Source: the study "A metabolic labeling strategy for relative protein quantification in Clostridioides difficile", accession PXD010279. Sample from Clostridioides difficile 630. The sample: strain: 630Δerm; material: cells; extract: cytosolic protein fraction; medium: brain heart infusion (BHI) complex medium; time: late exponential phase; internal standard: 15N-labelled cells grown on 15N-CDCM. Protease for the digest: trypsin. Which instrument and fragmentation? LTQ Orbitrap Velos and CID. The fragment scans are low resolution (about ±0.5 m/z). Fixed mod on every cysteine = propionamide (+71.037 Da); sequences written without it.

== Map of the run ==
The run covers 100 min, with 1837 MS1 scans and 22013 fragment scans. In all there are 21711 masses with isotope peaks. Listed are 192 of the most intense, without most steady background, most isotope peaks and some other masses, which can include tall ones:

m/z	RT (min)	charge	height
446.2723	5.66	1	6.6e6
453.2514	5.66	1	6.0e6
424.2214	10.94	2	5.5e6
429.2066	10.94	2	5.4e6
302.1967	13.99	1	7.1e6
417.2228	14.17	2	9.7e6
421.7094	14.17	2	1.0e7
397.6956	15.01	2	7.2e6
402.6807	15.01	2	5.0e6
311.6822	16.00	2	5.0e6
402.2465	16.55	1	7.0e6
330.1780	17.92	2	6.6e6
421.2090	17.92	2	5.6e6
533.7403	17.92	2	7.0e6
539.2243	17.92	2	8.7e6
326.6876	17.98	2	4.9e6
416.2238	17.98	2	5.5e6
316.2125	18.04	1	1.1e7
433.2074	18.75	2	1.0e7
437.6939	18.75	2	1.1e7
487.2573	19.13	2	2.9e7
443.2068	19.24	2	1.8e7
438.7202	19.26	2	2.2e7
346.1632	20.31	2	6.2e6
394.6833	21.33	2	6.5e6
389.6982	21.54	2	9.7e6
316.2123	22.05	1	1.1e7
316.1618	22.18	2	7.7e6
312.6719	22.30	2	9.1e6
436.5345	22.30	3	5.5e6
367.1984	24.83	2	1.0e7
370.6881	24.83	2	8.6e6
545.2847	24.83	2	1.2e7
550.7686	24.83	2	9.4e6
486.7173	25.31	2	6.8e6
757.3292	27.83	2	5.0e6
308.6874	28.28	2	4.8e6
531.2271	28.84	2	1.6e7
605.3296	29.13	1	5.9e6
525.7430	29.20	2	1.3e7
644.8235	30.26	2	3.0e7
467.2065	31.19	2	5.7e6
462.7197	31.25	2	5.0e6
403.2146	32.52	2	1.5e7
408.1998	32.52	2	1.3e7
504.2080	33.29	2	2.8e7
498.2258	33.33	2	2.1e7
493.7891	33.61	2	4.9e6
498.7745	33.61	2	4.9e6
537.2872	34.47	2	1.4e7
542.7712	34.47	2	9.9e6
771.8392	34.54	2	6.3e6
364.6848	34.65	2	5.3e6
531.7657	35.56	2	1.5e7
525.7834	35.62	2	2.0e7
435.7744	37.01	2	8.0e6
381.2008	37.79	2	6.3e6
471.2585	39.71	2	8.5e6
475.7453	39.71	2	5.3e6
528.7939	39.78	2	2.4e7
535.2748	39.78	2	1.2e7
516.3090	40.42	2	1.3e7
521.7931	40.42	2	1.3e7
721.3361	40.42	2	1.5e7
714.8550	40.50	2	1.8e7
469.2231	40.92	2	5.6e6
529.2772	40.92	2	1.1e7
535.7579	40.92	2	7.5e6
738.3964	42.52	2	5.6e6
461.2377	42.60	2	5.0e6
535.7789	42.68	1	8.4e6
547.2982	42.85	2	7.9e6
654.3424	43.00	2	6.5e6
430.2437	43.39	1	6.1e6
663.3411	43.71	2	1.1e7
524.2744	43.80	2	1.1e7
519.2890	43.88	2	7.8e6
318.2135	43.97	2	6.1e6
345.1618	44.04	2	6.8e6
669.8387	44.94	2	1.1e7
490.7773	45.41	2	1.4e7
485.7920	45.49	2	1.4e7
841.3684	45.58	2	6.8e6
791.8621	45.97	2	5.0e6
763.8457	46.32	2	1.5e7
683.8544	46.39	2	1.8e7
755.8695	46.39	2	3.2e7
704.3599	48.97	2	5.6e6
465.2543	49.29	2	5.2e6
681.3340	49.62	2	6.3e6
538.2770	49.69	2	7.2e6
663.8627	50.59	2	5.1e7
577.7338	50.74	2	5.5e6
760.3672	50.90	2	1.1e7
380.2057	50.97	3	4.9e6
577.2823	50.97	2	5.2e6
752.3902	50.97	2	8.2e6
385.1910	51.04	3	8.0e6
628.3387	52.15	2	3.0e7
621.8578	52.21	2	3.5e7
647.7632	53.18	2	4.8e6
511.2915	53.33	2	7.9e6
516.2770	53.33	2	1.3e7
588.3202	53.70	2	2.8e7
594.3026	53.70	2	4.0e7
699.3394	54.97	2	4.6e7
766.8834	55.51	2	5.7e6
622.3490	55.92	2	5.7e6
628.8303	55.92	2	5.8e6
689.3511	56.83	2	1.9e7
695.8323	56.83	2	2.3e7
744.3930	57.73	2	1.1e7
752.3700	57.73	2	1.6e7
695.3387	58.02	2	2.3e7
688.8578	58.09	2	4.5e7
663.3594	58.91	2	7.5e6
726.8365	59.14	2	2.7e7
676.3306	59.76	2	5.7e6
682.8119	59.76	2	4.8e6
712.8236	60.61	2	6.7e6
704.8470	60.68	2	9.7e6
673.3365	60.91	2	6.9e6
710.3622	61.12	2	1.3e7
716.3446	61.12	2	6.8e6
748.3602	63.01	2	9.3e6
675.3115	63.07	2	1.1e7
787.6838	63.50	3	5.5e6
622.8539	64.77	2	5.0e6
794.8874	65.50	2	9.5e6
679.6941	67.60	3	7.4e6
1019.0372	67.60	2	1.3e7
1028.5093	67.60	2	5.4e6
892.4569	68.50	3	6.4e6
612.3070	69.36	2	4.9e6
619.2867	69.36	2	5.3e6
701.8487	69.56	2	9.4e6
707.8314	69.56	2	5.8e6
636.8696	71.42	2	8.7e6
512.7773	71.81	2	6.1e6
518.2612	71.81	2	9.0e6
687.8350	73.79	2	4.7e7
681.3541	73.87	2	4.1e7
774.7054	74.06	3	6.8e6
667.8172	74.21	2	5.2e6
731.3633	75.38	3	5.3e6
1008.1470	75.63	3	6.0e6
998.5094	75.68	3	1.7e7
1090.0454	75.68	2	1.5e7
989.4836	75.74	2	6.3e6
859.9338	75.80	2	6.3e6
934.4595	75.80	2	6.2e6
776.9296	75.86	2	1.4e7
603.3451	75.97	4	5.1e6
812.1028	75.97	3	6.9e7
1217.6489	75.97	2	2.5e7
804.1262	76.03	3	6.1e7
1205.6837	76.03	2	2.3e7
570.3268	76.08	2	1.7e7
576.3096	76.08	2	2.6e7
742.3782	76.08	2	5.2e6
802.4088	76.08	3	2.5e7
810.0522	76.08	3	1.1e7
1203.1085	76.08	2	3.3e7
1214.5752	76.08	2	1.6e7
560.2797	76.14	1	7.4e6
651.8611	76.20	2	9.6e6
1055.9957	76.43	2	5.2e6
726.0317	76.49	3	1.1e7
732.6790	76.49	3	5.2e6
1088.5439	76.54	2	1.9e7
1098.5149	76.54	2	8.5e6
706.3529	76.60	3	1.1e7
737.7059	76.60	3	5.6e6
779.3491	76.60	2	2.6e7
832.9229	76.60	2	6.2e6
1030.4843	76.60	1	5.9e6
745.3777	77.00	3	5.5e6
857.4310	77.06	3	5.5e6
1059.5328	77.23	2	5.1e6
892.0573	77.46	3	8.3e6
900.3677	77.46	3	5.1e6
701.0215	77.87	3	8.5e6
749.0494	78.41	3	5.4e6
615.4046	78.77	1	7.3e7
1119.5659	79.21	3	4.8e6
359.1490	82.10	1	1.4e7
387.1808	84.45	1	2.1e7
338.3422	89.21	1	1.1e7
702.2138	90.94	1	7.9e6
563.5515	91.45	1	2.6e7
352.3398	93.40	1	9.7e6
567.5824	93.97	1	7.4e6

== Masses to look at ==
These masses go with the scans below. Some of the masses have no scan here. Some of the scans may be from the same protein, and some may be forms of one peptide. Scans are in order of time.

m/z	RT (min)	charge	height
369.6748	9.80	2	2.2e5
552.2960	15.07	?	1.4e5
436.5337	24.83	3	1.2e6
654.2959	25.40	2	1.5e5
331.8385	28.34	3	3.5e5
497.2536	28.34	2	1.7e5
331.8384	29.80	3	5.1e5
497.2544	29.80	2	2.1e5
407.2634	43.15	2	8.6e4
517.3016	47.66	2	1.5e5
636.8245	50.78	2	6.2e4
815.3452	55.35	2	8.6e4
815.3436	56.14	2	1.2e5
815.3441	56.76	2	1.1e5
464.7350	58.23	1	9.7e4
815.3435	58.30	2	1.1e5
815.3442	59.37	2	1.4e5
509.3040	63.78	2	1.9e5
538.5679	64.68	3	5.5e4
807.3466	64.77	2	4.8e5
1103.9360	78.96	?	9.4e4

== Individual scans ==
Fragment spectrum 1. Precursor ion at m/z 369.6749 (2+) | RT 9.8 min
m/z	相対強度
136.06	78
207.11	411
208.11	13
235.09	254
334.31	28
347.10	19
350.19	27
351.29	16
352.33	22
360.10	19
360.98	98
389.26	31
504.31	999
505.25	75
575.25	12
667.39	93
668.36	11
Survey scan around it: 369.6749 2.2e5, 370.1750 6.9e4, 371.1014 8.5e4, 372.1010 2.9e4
Peptide matches:
1. AYDNGAK (firm, 98%)
Fragment ions: 389.26 y4, 504.31 y5, 667.39 y6, 334.31 y6^2, 235.09 b2, 350.19 b3, 575.25 b6-NH3, 207.11 a2, 360.98 p-H2O^2, 136.06 imm Y, 505.25 y5 isotope, 668.36 y6 isotope

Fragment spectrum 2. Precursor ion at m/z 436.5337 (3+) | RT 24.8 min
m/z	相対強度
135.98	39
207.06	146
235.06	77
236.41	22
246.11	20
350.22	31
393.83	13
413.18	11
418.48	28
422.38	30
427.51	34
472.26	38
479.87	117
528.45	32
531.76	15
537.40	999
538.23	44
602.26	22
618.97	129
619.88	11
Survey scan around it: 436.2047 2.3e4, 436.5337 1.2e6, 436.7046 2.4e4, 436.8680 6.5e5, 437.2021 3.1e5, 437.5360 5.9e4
Relative to scan 1, the neutral mass is about 569.24 Da heavier. The peaks in common include that scan's b2 and b3. Shifted by that mass, divided by the ion's charge: scan 1's y6^2 to 618.97 (y11^2 here).
Peptide matches:
1. AYDN(+0.98)GAKDPEAR (good, 95%)
Fragment ions: 246.11 y2, 472.26 y4, 422.38 y8^2, 479.87 y9^2, 537.40 y10^2, 618.97 y11^2, 235.06 b2, 350.22 b3, 207.06 a2, 135.98 imm Y

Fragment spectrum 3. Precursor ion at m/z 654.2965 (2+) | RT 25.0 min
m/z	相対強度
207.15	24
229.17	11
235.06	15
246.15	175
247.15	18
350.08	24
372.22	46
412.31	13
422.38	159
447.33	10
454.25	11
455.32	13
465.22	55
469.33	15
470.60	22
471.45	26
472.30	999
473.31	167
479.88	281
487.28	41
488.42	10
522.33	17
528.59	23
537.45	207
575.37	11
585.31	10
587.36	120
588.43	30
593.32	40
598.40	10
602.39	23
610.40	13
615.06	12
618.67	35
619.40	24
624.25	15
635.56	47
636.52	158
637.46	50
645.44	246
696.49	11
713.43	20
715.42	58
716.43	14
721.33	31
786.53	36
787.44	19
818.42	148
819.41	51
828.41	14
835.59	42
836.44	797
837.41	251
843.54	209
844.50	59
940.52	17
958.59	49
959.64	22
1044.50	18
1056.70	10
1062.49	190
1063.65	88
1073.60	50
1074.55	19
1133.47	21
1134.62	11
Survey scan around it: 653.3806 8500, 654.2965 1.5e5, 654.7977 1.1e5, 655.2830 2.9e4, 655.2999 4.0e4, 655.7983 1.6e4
Same neutral mass as scan 2, at another charge and at about the same time. The peaks in common include that scan's b3, y2, y4, y8^2, y9^2 and y10^2.
Peptide matches:
1. AYDN(+0.98)GAKDPEAR (firm, 99%)
Fragment ions: 246.15 y2, 472.30 y4, 587.36 y5, 715.42 y6, 786.53 y7, 843.54 y8, 422.38 y8^2, 958.59 y9, 479.88 y9^2, 1073.60 y10, 537.45 y10^2, 350.08 b3, 465.22 b4, 593.32 b6, 721.33 b7, 836.44 b8, 1062.49 b10, 1133.47 b11, 818.42 b8-H2O, 207.15 a2, 645.44 p-H2O^2, 473.31 y4 isotope, 588.43 y5 isotope, 716.43 y6 isotope, 787.44 y7 isotope, 837.41 b8 isotope, 844.50 y8 isotope, 959.64 y9 isotope, 1063.65 b10 isotope, 1074.55 y10 isotope, 1134.62 b11 isotope

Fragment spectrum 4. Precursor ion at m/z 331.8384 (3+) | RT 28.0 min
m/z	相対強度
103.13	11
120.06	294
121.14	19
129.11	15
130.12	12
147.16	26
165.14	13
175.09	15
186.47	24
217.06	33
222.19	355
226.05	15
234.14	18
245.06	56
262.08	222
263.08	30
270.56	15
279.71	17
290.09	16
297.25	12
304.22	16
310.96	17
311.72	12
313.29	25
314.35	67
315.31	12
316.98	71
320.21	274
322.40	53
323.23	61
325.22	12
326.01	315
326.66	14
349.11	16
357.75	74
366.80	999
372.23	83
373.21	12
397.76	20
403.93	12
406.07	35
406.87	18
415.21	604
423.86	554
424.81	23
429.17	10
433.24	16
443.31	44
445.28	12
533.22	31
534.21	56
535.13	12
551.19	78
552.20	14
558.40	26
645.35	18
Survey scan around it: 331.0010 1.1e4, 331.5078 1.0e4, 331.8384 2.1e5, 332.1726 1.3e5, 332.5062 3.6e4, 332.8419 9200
Peptide matches:
1. FNSSDAPKK (firm, 99%)
Fragment ions: 147.16 y1, 372.23 y3, 443.31 y4, 222.19 y4^2, 558.40 y5, 323.23 y6^2, 366.80 y7^2, 423.86 y8^2, 262.08 b2, 551.19 b5, 357.75 y7-H2O^2, 533.22 b5-H2O, 534.21 b5-NH3, 326.01 p-H2O^3, 120.06 imm F, 373.21 y3 isotope, 535.13 b5-NH3 isotope, 552.20 b5 isotope

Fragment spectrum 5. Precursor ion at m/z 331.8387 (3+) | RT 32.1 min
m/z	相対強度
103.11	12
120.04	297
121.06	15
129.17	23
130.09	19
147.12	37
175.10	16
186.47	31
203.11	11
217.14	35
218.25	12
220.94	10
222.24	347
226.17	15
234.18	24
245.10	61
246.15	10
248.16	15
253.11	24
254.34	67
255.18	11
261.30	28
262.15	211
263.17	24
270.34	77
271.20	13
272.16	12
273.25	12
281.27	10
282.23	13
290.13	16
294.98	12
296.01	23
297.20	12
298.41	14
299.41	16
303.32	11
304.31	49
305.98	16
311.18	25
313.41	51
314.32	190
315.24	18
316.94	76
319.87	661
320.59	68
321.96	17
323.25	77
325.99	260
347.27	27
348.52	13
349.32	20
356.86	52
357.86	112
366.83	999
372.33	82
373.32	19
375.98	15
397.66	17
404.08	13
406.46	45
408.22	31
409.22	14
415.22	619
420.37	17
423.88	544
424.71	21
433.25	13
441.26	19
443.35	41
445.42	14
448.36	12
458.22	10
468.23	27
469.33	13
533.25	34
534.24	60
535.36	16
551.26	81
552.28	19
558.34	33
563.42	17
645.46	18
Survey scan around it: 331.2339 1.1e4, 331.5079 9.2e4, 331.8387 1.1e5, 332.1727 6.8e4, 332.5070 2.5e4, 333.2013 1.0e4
The same precursor as scan 4, but 4 min later. The peaks in common include that scan's y1, y3, y4, y4^2, y5, y6^2, y7^2 and y8^2.
Peptide matches:
1. FNSSDAPKK (firm, 99%)
Fragment ions: 147.12 y1, 372.33 y3, 443.35 y4, 222.24 y4^2, 558.34 y5, 323.25 y6^2, 366.83 y7^2, 423.88 y8^2, 262.15 b2, 551.26 b5, 129.17 y1-H2O, 314.32 y6-H2O^2, 357.86 y7-H2O^2, 533.25 b5-H2O, 534.24 b5-NH3, 234.18 a2, 325.99 p-H2O^3, 120.04 imm F, 373.32 y3 isotope, 535.36 b5-NH3 isotope, 552.28 b5 isotope

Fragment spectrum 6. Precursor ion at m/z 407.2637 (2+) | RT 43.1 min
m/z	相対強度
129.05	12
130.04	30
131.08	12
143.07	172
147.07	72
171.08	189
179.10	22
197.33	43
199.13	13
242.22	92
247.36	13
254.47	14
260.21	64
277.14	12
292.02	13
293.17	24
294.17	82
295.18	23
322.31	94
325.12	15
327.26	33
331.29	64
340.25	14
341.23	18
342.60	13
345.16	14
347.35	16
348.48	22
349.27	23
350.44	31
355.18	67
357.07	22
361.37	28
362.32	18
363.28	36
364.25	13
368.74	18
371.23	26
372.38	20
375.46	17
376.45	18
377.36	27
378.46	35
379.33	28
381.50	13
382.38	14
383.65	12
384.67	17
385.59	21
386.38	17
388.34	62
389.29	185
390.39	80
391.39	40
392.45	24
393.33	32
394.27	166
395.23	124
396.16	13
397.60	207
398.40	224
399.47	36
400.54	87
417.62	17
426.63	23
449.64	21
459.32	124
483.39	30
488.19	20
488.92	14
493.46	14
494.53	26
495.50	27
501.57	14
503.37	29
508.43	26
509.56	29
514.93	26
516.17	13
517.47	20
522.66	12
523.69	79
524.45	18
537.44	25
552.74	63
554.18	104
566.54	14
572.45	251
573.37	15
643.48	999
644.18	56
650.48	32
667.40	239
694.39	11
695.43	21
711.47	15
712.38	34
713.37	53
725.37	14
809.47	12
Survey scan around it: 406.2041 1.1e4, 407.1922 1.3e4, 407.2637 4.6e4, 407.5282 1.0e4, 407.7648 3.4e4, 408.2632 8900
Peptide matches:
1. GLALQAIK (firm, 99%)
Fragment ions: 147.07 y1, 260.21 y2, 331.29 y3, 459.32 y4, 572.45 y5, 643.48 y6, 322.31 y6^2, 171.08 b2, 355.18 b4, 483.39 b5, 554.18 b6, 667.40 b7, 650.48 b7-NH3, 143.07 a2, 242.22 b3 or y2-H2O, 398.40 p-H2O^2, 573.37 y5 isotope

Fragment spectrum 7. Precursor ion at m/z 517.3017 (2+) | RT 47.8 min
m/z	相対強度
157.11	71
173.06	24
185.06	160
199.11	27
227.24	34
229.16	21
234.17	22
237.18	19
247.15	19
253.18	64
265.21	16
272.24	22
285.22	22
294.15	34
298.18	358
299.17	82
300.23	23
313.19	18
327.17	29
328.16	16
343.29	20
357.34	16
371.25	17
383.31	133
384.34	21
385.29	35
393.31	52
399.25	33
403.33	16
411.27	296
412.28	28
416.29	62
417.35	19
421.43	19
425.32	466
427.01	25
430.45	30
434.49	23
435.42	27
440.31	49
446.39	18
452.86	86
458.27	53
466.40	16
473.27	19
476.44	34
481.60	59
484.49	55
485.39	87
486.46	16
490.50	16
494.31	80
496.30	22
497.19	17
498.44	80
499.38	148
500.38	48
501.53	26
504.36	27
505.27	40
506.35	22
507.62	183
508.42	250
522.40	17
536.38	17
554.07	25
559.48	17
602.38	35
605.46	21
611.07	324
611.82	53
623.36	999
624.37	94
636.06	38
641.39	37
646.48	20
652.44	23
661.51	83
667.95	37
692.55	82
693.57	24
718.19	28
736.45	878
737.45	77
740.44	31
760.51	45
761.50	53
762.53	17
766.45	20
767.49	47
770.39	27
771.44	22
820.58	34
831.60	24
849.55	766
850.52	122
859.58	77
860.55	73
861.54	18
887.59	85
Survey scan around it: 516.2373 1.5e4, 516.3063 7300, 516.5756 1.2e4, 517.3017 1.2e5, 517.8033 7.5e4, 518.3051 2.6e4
Peptide matches:
1. ALLITEVM(+15.99)K (firm, 99%)
Fragment ions: 294.15 y2, 623.36 y5, 736.45 y6, 849.55 y7, 425.32 y7^2, 185.06 b2, 298.18 b3, 411.27 b4, 641.39 b6, 740.44 b7, 887.59 b8, 504.36 y4-H2O, 505.27 y4-NH3, 831.60 y7-H2O, 494.31 b5-H2O, 157.11 a2, 383.31 a4, 859.58 a8, 508.42 p-H2O^2, 412.28 b4 isotope, 624.37 y5 isotope, 737.45 y6 isotope, 850.52 y7 isotope

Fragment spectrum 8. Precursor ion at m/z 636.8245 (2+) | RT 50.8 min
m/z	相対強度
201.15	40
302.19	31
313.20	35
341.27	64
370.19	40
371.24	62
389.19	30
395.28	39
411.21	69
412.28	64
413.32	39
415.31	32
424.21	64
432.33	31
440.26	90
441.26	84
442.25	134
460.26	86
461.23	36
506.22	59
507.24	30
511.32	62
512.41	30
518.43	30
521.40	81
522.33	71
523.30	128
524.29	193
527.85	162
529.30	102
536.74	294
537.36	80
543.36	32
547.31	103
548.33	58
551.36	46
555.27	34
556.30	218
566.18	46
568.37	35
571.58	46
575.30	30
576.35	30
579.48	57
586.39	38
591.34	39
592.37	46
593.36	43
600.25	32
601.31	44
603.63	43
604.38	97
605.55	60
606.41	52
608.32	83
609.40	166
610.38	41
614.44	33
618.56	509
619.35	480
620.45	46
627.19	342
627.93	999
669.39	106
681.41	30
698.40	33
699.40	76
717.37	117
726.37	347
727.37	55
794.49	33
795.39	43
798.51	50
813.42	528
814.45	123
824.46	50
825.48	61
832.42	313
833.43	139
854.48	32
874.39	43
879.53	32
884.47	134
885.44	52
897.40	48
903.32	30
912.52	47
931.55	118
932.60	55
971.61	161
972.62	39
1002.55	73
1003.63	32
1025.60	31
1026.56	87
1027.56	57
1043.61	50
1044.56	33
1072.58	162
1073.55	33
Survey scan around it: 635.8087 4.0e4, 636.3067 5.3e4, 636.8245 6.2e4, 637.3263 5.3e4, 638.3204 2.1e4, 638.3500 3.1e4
Peptide matches:
1. SLTSASGIDALTH (firm, 99%)
Fragment ions: 370.19 y3, 441.26 y4, 556.30 y5, 669.39 y6, 726.37 y7, 813.42 y8, 884.47 y9, 971.61 y10, 1072.58 y11, 536.74 y11^2, 201.15 b2, 302.19 b3, 389.19 b4, 460.26 b5, 547.31 b6, 604.38 b7, 717.37 b8, 832.42 b9, 795.39 y8-H2O, 527.85 y11-H2O^2, 371.24 b4-H2O, 442.25 b5-H2O, 529.30 b6-H2O, 586.39 b7-H2O, 699.40 b8-H2O, 432.33 a5, 576.35 a7, 627.93 p-H2O^2, 461.23 b5 isotope, 727.37 y7 isotope, 833.43 b9 isotope, 972.62 y10 isotope, 1073.55 y11 isotope

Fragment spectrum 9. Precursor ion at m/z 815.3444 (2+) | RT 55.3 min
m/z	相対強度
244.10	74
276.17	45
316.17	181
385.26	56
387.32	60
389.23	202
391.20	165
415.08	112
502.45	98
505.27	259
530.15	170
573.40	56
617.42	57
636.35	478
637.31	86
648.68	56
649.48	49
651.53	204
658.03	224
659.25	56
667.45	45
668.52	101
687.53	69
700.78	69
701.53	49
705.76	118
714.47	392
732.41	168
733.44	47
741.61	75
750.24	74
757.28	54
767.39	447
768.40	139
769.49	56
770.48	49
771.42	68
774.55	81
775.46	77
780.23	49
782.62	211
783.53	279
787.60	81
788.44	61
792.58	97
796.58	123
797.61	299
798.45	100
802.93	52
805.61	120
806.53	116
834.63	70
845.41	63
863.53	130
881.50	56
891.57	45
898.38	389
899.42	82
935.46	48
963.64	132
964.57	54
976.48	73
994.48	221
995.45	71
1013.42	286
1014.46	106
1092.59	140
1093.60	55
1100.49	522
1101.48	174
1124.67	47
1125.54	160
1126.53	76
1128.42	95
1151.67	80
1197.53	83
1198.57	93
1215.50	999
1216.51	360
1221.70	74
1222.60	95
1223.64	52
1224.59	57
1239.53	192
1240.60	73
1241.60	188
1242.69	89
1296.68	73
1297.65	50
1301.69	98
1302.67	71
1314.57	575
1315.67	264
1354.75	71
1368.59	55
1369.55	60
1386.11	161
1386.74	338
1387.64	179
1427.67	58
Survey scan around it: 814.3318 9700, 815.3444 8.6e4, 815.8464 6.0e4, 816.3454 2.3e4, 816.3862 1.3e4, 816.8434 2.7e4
Peptide matches:
1. MAIVDSDMMMNM(+15.99)PK (firm, 99%)
Fragment ions: 244.10 y2, 391.20 y3, 505.27 y4, 636.35 y5, 767.39 y6, 898.38 y7, 1013.42 y8, 1100.49 y9, 1215.50 y10, 1314.57 y11, 658.03 y11^2, 1427.67 y12, 714.47 y12^2, 316.17 b3, 617.42 b6, 732.41 b7, 863.53 b8, 994.48 b9, 1125.54 b10, 1239.53 b11, 1386.74 b12, 1197.53 y10-H2O, 845.41 b8-H2O, 976.48 b9-H2O, 1222.60 b11-NH3, 1368.59 b12-H2O, 1369.55 b12-NH3, 387.32 a4, 637.31 y5 isotope, 733.44 b7 isotope, 768.40 y6 isotope, 899.42 y7 isotope, 1014.46 y8 isotope, 1101.48 y9 isotope, 1126.53 b10 isotope, 1216.51 y10 isotope, 1223.64 b11-NH3 isotope, 1240.60 b11 isotope, 1315.67 y11 isotope, 1387.64 b12 isotope

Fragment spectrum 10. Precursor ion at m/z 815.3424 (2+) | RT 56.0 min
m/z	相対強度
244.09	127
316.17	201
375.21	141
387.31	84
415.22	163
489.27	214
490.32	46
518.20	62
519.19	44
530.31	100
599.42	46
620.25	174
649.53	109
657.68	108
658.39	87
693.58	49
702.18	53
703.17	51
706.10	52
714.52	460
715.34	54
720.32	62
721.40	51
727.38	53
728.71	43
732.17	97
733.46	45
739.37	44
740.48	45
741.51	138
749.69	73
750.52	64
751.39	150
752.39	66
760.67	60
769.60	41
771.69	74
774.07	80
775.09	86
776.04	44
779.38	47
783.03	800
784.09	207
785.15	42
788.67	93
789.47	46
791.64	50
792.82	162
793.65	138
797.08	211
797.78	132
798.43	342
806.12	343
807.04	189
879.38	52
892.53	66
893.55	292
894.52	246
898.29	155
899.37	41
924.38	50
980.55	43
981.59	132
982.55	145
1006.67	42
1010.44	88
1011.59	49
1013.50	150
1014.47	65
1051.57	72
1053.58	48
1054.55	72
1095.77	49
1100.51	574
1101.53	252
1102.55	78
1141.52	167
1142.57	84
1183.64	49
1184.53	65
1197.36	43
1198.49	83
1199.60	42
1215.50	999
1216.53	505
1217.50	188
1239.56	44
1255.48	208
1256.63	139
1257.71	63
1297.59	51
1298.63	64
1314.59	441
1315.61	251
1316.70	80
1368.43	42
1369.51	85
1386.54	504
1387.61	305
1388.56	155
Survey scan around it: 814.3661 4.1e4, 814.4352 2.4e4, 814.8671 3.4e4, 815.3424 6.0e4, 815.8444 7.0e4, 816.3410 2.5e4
The same precursor as scan 9. A modification may sit on another residue here, which would move the fragments between the two sites. Shared peaks include that scan's y2, y7, y8, y9, y10, y11, y11^2 and y12^2.
Peptide matches:
1. MAIVDSDM(+15.99)MMNMPK (firm, 98%)
Fragment ions: 244.09 y2, 375.21 y3, 489.27 y4, 620.25 y5, 751.39 y6, 898.29 y7, 1013.50 y8, 1100.51 y9, 1215.50 y10, 1314.59 y11, 657.68 y11^2, 714.52 y12^2, 316.17 b3, 415.22 b4, 530.31 b5, 879.38 b8, 1010.44 b9, 1141.52 b10, 1255.48 b11, 1386.54 b12, 1197.36 y10-H2O, 1198.49 y10-NH3, 1297.59 y11-NH3, 1368.43 b12-H2O, 1369.51 b12-NH3, 387.31 a4, 806.12 p-H2O^2, 490.32 y4 isotope, 752.39 y6 isotope, 899.37 y7 isotope, 1011.59 b9 isotope, 1014.47 y8 isotope, 1101.53 y9 isotope, 1142.57 b10 isotope, 1199.60 y10-NH3 isotope, 1216.53 y10 isotope, 1256.63 b11 isotope, 1315.61 y11 isotope, 1387.61 b12 isotope

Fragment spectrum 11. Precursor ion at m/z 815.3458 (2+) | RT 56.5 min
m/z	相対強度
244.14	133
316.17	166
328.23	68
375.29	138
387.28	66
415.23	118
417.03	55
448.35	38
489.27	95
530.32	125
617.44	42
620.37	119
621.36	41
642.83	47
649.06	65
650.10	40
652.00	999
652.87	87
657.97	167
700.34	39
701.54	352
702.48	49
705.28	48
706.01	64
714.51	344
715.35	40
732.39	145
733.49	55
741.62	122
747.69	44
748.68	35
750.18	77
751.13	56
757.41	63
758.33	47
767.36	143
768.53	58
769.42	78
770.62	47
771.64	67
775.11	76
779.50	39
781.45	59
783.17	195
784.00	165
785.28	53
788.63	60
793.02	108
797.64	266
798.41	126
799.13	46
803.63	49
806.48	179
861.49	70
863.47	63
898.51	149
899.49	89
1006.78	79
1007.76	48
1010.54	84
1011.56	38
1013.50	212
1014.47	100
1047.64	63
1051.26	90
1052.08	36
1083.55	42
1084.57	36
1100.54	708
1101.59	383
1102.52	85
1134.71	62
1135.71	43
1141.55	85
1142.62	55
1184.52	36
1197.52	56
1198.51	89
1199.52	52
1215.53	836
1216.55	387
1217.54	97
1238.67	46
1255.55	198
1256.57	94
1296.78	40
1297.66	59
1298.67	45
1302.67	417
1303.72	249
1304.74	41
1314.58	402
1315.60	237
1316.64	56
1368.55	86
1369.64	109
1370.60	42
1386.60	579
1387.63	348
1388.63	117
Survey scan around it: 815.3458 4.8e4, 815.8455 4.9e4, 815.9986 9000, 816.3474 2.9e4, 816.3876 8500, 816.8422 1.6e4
Same precursor as scan 9. A modification may sit on another residue here, which would move the fragments between the two sites. Shared peaks include that scan's y6, y7, y8, y9, y10, y11, y11^2 and y12^2.
Peptide matches:
1. MAIVDSDMM(+15.99)MNMPK (good, 85%)
2. MAIVDSDM(+15.99)MMNMPK (speculative, 10%)
Same sequence; the site is what is uncertain.
Fragment ions under the best match: 244.14 y2, 375.29 y3, 489.27 y4, 620.37 y5, 767.36 y6, 898.51 y7, 1013.50 y8, 1100.54 y9, 1215.53 y10, 1314.58 y11, 657.97 y11^2, 714.51 y12^2, 316.17 b3, 415.23 b4, 530.32 b5, 617.44 b6, 732.39 b7, 863.47 b8, 1010.54 b9, 1141.55 b10, 1255.55 b11, 1386.60 b12, 1083.55 y9-NH3, 1197.52 y10-H2O, 1198.51 y10-NH3, 1368.55 b12-H2O, 1369.64 b12-NH3, 387.28 a4, 806.48 p-H2O^2, 621.36 y5 isotope, 733.49 b7 isotope, 768.53 y6 isotope, 899.49 y7 isotope, 1011.56 b9 isotope, 1014.47 y8 isotope, 1084.57 y9-NH3 isotope, 1101.59 y9 isotope, 1142.62 b10 isotope, 1199.52 y10-NH3 isotope, 1216.55 y10 isotope, 1256.57 b11 isotope, 1315.60 y11 isotope, 1370.60 b12-NH3 isotope, 1387.63 b12 isotope

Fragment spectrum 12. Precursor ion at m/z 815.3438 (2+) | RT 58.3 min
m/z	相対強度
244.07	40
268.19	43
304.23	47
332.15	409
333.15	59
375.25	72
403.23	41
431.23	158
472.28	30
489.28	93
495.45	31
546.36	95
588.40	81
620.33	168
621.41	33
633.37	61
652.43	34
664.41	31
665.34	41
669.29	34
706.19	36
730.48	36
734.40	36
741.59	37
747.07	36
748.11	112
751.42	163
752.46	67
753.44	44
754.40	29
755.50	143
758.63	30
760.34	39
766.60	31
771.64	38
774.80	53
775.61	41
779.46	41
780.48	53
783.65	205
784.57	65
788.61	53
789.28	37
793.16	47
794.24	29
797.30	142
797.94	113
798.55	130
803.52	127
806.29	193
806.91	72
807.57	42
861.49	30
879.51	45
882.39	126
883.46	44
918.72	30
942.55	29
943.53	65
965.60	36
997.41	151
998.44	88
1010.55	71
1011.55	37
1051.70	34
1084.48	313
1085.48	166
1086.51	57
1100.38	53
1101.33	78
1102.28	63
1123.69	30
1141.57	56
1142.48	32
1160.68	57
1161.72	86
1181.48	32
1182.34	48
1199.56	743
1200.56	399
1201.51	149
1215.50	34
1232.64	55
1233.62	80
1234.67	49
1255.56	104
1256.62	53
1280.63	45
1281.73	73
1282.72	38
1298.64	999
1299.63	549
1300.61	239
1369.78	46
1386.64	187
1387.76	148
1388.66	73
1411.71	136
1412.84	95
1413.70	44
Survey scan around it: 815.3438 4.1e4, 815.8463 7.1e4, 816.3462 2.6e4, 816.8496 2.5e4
Same precursor as scan 10, but 2 min later. A modification may sit on another residue here, which would move the fragments between the two sites. Recurring here: scan 10's b10, b11, b12, y2, y3, y4, y5 and y6.
Peptide matches:
1. M(+15.99)AIVDSDMMMNMPK (firm, 99%)
Fragment ions: 244.07 y2, 375.25 y3, 489.28 y4, 620.33 y5, 751.42 y6, 882.39 y7, 997.41 y8, 1084.48 y9, 1199.56 y10, 1298.64 y11, 1411.71 y12, 332.15 b3, 431.23 b4, 546.36 b5, 633.37 b6, 748.11 b7, 879.51 b8, 1010.55 b9, 1141.57 b10, 1255.56 b11, 1386.64 b12, 472.28 y4-NH3, 734.40 y6-NH3, 1181.48 y10-H2O, 1280.63 y11-H2O, 730.48 b7-H2O, 861.49 b8-H2O, 304.23 a3, 403.23 a4, 806.29 p-H2O^2, 621.41 y5 isotope, 752.46 y6 isotope, 883.46 y7 isotope, 998.44 y8 isotope, 1011.55 b9 isotope, 1085.48 y9 isotope, 1142.48 b10 isotope, 1200.56 y10 isotope, 1256.62 b11 isotope, 1299.63 y11 isotope, 1387.76 b12 isotope, 1412.84 y12 isotope

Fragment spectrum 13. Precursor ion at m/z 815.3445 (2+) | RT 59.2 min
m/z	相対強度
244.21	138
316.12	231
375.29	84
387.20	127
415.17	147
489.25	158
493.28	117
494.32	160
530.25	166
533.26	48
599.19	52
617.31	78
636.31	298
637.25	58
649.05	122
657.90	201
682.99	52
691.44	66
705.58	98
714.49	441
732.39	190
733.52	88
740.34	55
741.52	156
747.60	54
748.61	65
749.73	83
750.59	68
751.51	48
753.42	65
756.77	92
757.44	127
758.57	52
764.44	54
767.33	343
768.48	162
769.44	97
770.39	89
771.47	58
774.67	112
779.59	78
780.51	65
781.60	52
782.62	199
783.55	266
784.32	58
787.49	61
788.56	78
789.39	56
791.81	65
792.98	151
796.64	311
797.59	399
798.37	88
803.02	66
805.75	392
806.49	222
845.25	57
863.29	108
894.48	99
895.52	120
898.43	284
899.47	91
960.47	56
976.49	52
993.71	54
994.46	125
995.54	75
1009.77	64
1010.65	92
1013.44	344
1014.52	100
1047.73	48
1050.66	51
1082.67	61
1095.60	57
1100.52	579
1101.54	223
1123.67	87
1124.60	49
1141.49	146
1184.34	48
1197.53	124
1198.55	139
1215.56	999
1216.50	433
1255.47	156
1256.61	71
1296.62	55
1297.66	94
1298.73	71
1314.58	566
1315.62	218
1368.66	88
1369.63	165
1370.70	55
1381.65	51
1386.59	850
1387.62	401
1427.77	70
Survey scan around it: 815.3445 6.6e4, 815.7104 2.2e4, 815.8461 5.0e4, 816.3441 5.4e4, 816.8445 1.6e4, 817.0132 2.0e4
Same precursor as scan 9, but 4 min later. A modification may sit on another residue here, which would move the fragments between the two sites. Recurring here: that scan's y7, y8, y9, y10, y11, y11^2, y12 and y12^2.
Peptide matches:
1. MAIVDSDMMM(+15.99)NMPK (firm, 98%)
Fragment ions: 244.21 y2, 375.29 y3, 489.25 y4, 636.31 y5, 767.33 y6, 898.43 y7, 1013.44 y8, 1100.52 y9, 1215.56 y10, 1314.58 y11, 657.90 y11^2, 1427.77 y12, 714.49 y12^2, 316.12 b3, 415.17 b4, 530.25 b5, 617.31 b6, 732.39 b7, 863.29 b8, 994.46 b9, 1141.49 b10, 1255.47 b11, 1386.59 b12, 1197.53 y10-H2O, 1296.62 y11-H2O, 976.49 b9-H2O, 1368.66 b12-H2O, 1369.63 b12-NH3, 387.20 a4, 806.49 p-H2O^2, 637.25 y5 isotope, 733.52 b7 isotope, 768.48 y6 isotope, 899.47 y7 isotope, 1014.52 y8 isotope, 1101.54 y9 isotope, 1216.50 y10 isotope, 1256.61 b11 isotope, 1315.62 y11 isotope, 1370.70 b12-NH3 isotope, 1387.62 b12 isotope

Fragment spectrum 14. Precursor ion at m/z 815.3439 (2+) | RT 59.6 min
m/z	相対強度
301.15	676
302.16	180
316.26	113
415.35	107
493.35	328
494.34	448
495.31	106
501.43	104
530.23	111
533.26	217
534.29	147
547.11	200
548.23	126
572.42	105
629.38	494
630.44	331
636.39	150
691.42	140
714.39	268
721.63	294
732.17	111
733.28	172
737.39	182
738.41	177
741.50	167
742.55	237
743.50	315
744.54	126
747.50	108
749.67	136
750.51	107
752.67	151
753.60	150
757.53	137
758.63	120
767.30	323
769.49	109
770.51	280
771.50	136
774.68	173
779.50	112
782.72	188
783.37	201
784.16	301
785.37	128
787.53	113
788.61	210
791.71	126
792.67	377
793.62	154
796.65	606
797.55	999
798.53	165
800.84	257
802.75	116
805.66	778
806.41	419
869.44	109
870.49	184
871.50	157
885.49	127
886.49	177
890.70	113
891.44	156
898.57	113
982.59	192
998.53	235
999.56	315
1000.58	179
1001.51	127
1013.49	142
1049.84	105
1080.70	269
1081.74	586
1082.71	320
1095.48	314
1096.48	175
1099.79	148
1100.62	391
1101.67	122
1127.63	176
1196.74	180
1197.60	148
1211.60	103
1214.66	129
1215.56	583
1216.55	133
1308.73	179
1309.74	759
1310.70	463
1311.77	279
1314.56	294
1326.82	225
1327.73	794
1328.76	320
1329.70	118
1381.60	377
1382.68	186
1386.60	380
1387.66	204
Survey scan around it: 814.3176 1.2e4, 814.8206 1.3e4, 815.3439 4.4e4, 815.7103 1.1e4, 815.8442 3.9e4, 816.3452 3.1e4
The same precursor as scan 9, but 4 min later. A modification may sit on another residue here, which would move the fragments between the two sites. Shared peaks include that scan's b12, y5, y6, y7, y8, y9, y10 and y11.
Peptide matches:
1. MAIVDSDMMM(+15.99)NMPK (tentative, 50%)
2. MAIVDSDMMMNM(+15.99)PK (speculative, 20%)
3. MAIVDSDMM(+15.99)MNMPK (speculative, 15%)
Same sequence; the site is what is uncertain.
Fragment ions under the best match: 636.39 y5, 767.30 y6, 898.57 y7, 1013.49 y8, 1100.62 y9, 1215.56 y10, 1314.56 y11, 316.26 b3, 415.35 b4, 530.23 b5, 1386.60 b12, 714.39 b7-H2O or y12^2, 1101.67 y9 isotope, 1216.55 y10 isotope, 1387.66 b12 isotope

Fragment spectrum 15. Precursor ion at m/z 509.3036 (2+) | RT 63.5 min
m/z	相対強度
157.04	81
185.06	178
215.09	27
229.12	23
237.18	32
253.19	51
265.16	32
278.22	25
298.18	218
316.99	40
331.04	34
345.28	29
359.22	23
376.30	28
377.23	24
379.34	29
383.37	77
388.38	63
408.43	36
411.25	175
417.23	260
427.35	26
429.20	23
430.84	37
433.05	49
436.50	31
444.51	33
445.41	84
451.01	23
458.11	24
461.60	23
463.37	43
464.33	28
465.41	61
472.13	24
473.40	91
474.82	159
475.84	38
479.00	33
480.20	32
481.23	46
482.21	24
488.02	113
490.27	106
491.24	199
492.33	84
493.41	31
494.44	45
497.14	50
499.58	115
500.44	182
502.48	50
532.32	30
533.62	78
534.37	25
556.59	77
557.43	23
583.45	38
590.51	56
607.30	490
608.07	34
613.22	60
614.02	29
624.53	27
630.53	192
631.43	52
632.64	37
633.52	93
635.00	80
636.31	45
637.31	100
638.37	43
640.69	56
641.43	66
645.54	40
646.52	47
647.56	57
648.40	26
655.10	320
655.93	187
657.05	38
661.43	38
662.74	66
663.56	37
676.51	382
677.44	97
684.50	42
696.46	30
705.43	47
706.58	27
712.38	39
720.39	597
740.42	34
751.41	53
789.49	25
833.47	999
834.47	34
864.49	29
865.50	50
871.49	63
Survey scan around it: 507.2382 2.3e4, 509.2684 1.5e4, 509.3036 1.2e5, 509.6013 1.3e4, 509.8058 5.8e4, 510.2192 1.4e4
Relative to scan 7, the neutral mass is about 16.00 Da lighter. Shared peaks include that scan's b2, b3, b4, b6 and b7. Moved by the same mass: that scan's b8 to 871.49, y2 to 278.22, y5 to 607.30, y6 to 720.39, y7 to 833.47.
Peptide matches:
1. ALLITEVMK (firm, 99%)
Fragment ions: 278.22 y2, 377.23 y3, 607.30 y5, 720.39 y6, 833.47 y7, 417.23 y7^2, 185.06 b2, 298.18 b3, 411.25 b4, 641.43 b6, 740.42 b7, 871.49 b8, 359.22 y3-H2O, 157.04 a2, 500.44 p-H2O^2, 834.47 y7 isotope

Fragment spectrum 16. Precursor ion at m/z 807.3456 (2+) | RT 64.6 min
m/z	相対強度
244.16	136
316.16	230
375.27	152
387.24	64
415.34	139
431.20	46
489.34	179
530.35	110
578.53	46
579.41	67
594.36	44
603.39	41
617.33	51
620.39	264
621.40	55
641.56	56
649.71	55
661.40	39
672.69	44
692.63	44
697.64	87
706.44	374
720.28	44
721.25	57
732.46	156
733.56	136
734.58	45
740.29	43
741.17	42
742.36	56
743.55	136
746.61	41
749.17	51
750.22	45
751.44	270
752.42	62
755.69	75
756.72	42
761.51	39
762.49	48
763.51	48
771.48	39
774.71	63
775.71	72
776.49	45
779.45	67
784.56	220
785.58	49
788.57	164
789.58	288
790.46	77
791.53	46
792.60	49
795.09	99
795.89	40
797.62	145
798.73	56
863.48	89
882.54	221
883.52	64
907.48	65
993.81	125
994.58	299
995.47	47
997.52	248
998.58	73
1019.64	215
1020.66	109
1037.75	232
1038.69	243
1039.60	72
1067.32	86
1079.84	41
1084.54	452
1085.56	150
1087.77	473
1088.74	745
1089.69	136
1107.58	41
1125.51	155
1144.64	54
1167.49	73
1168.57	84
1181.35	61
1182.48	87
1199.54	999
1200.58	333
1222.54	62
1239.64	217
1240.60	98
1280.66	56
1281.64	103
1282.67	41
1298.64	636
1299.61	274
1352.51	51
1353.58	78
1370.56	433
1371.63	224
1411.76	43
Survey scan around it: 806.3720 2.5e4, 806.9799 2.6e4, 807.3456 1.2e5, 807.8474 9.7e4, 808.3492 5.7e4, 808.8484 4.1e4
Against scan 10, this peptide measures about 15.99 Da lighter. Shared peaks include that scan's b3, b4, b5, y2, y3, y4, y5 and y6. Shifted by that mass: that scan's b8 to 863.48, b9 to 994.58, b10 to 1125.51, b11 to 1239.64, b12 to 1370.56.
Peptide matches:
1. MAIVDSDMMMNMPK (firm, 99%)
Fragment ions: 244.16 y2, 375.27 y3, 489.34 y4, 620.39 y5, 751.44 y6, 882.54 y7, 997.52 y8, 1084.54 y9, 1199.54 y10, 1298.64 y11, 1411.76 y12, 706.44 y12^2, 316.16 b3, 415.34 b4, 530.35 b5, 617.33 b6, 732.46 b7, 863.48 b8, 994.58 b9, 1125.51 b10, 1239.64 b11, 1370.56 b12, 603.39 y5-NH3, 1182.48 y10-NH3, 1280.66 y11-H2O, 1281.64 y11-NH3, 1107.58 b10-H2O, 1222.54 b11-NH3, 1353.58 b12-NH3, 621.40 y5 isotope, 752.42 y6 isotope, 883.52 y7 isotope, 995.47 b9 isotope, 998.58 y8 isotope, 1085.56 y9 isotope, 1200.58 y10 isotope, 1240.60 b11 isotope, 1282.67 y11-NH3 isotope, 1299.61 y11 isotope, 1371.63 b12 isotope

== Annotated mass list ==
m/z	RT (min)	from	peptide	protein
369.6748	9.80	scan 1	AYDNGAK	Aldehyde-alcohol dehydrogenase (A0AB74Q8D4)
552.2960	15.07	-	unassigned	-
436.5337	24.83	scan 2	AYDN(+0.98)GAKDPEAR	Aldehyde-alcohol dehydrogenase (A0AB74Q8D4)
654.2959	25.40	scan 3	AYDN(+0.98)GAKDPEAR	Aldehyde-alcohol dehydrogenase (A0AB74Q8D4)
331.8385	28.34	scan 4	FNSSDAPKK	Aldehyde-alcohol dehydrogenase (A0AB74Q8D4)
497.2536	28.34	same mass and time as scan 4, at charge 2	FNSSDAPKK	Aldehyde-alcohol dehydrogenase (A0AB74Q8D4)
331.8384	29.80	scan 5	FNSSDAPKK	Aldehyde-alcohol dehydrogenase (A0AB74Q8D4)
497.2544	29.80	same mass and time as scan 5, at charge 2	FNSSDAPKK	Aldehyde-alcohol dehydrogenase (A0AB74Q8D4)
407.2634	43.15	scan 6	GLALQAIK	Aldehyde-alcohol dehydrogenase (A0AB74Q8D4)
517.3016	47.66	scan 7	ALLITEVM(+15.99)K	Aldehyde-alcohol dehydrogenase (A0AB74Q8D4)
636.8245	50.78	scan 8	SLTSASGIDALTH	Aldehyde-alcohol dehydrogenase (A0AB74Q8D4)
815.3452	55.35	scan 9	MAIVDSDMMMNM(+15.99)PK	Aldehyde-alcohol dehydrogenase (A0AB74Q8D4)
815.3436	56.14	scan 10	MAIVDSDM(+15.99)MMNMPK	Aldehyde-alcohol dehydrogenase (A0AB74Q8D4)
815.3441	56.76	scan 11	MAIVDSDMM(+15.99)MNMPK (site uncertain)	Aldehyde-alcohol dehydrogenase (A0AB74Q8D4)
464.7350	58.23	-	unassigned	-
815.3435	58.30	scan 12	M(+15.99)AIVDSDMMMNMPK	Aldehyde-alcohol dehydrogenase (A0AB74Q8D4)
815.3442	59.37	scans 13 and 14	MAIVDSDMMM(+15.99)NMPK	Aldehyde-alcohol dehydrogenase (A0AB74Q8D4)
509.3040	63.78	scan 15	ALLITEVMK	Aldehyde-alcohol dehydrogenase (A0AB74Q8D4)
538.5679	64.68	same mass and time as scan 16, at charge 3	MAIVDSDMMMNMPK	Aldehyde-alcohol dehydrogenase (A0AB74Q8D4)
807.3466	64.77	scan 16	MAIVDSDMMMNMPK	Aldehyde-alcohol dehydrogenase (A0AB74Q8D4)
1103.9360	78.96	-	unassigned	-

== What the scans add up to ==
- Scans 1, 2, 3, 4, 5, 6, 7, 8, 9, 10, 11, 12, 13, 14, 15 and 16: 7 peptides of Aldehyde-alcohol dehydrogenase (adhE_1, A0AB74Q8D4). These scans cover residues 652-678, 694-701, 710-721 and 763-780 of its 884 residues.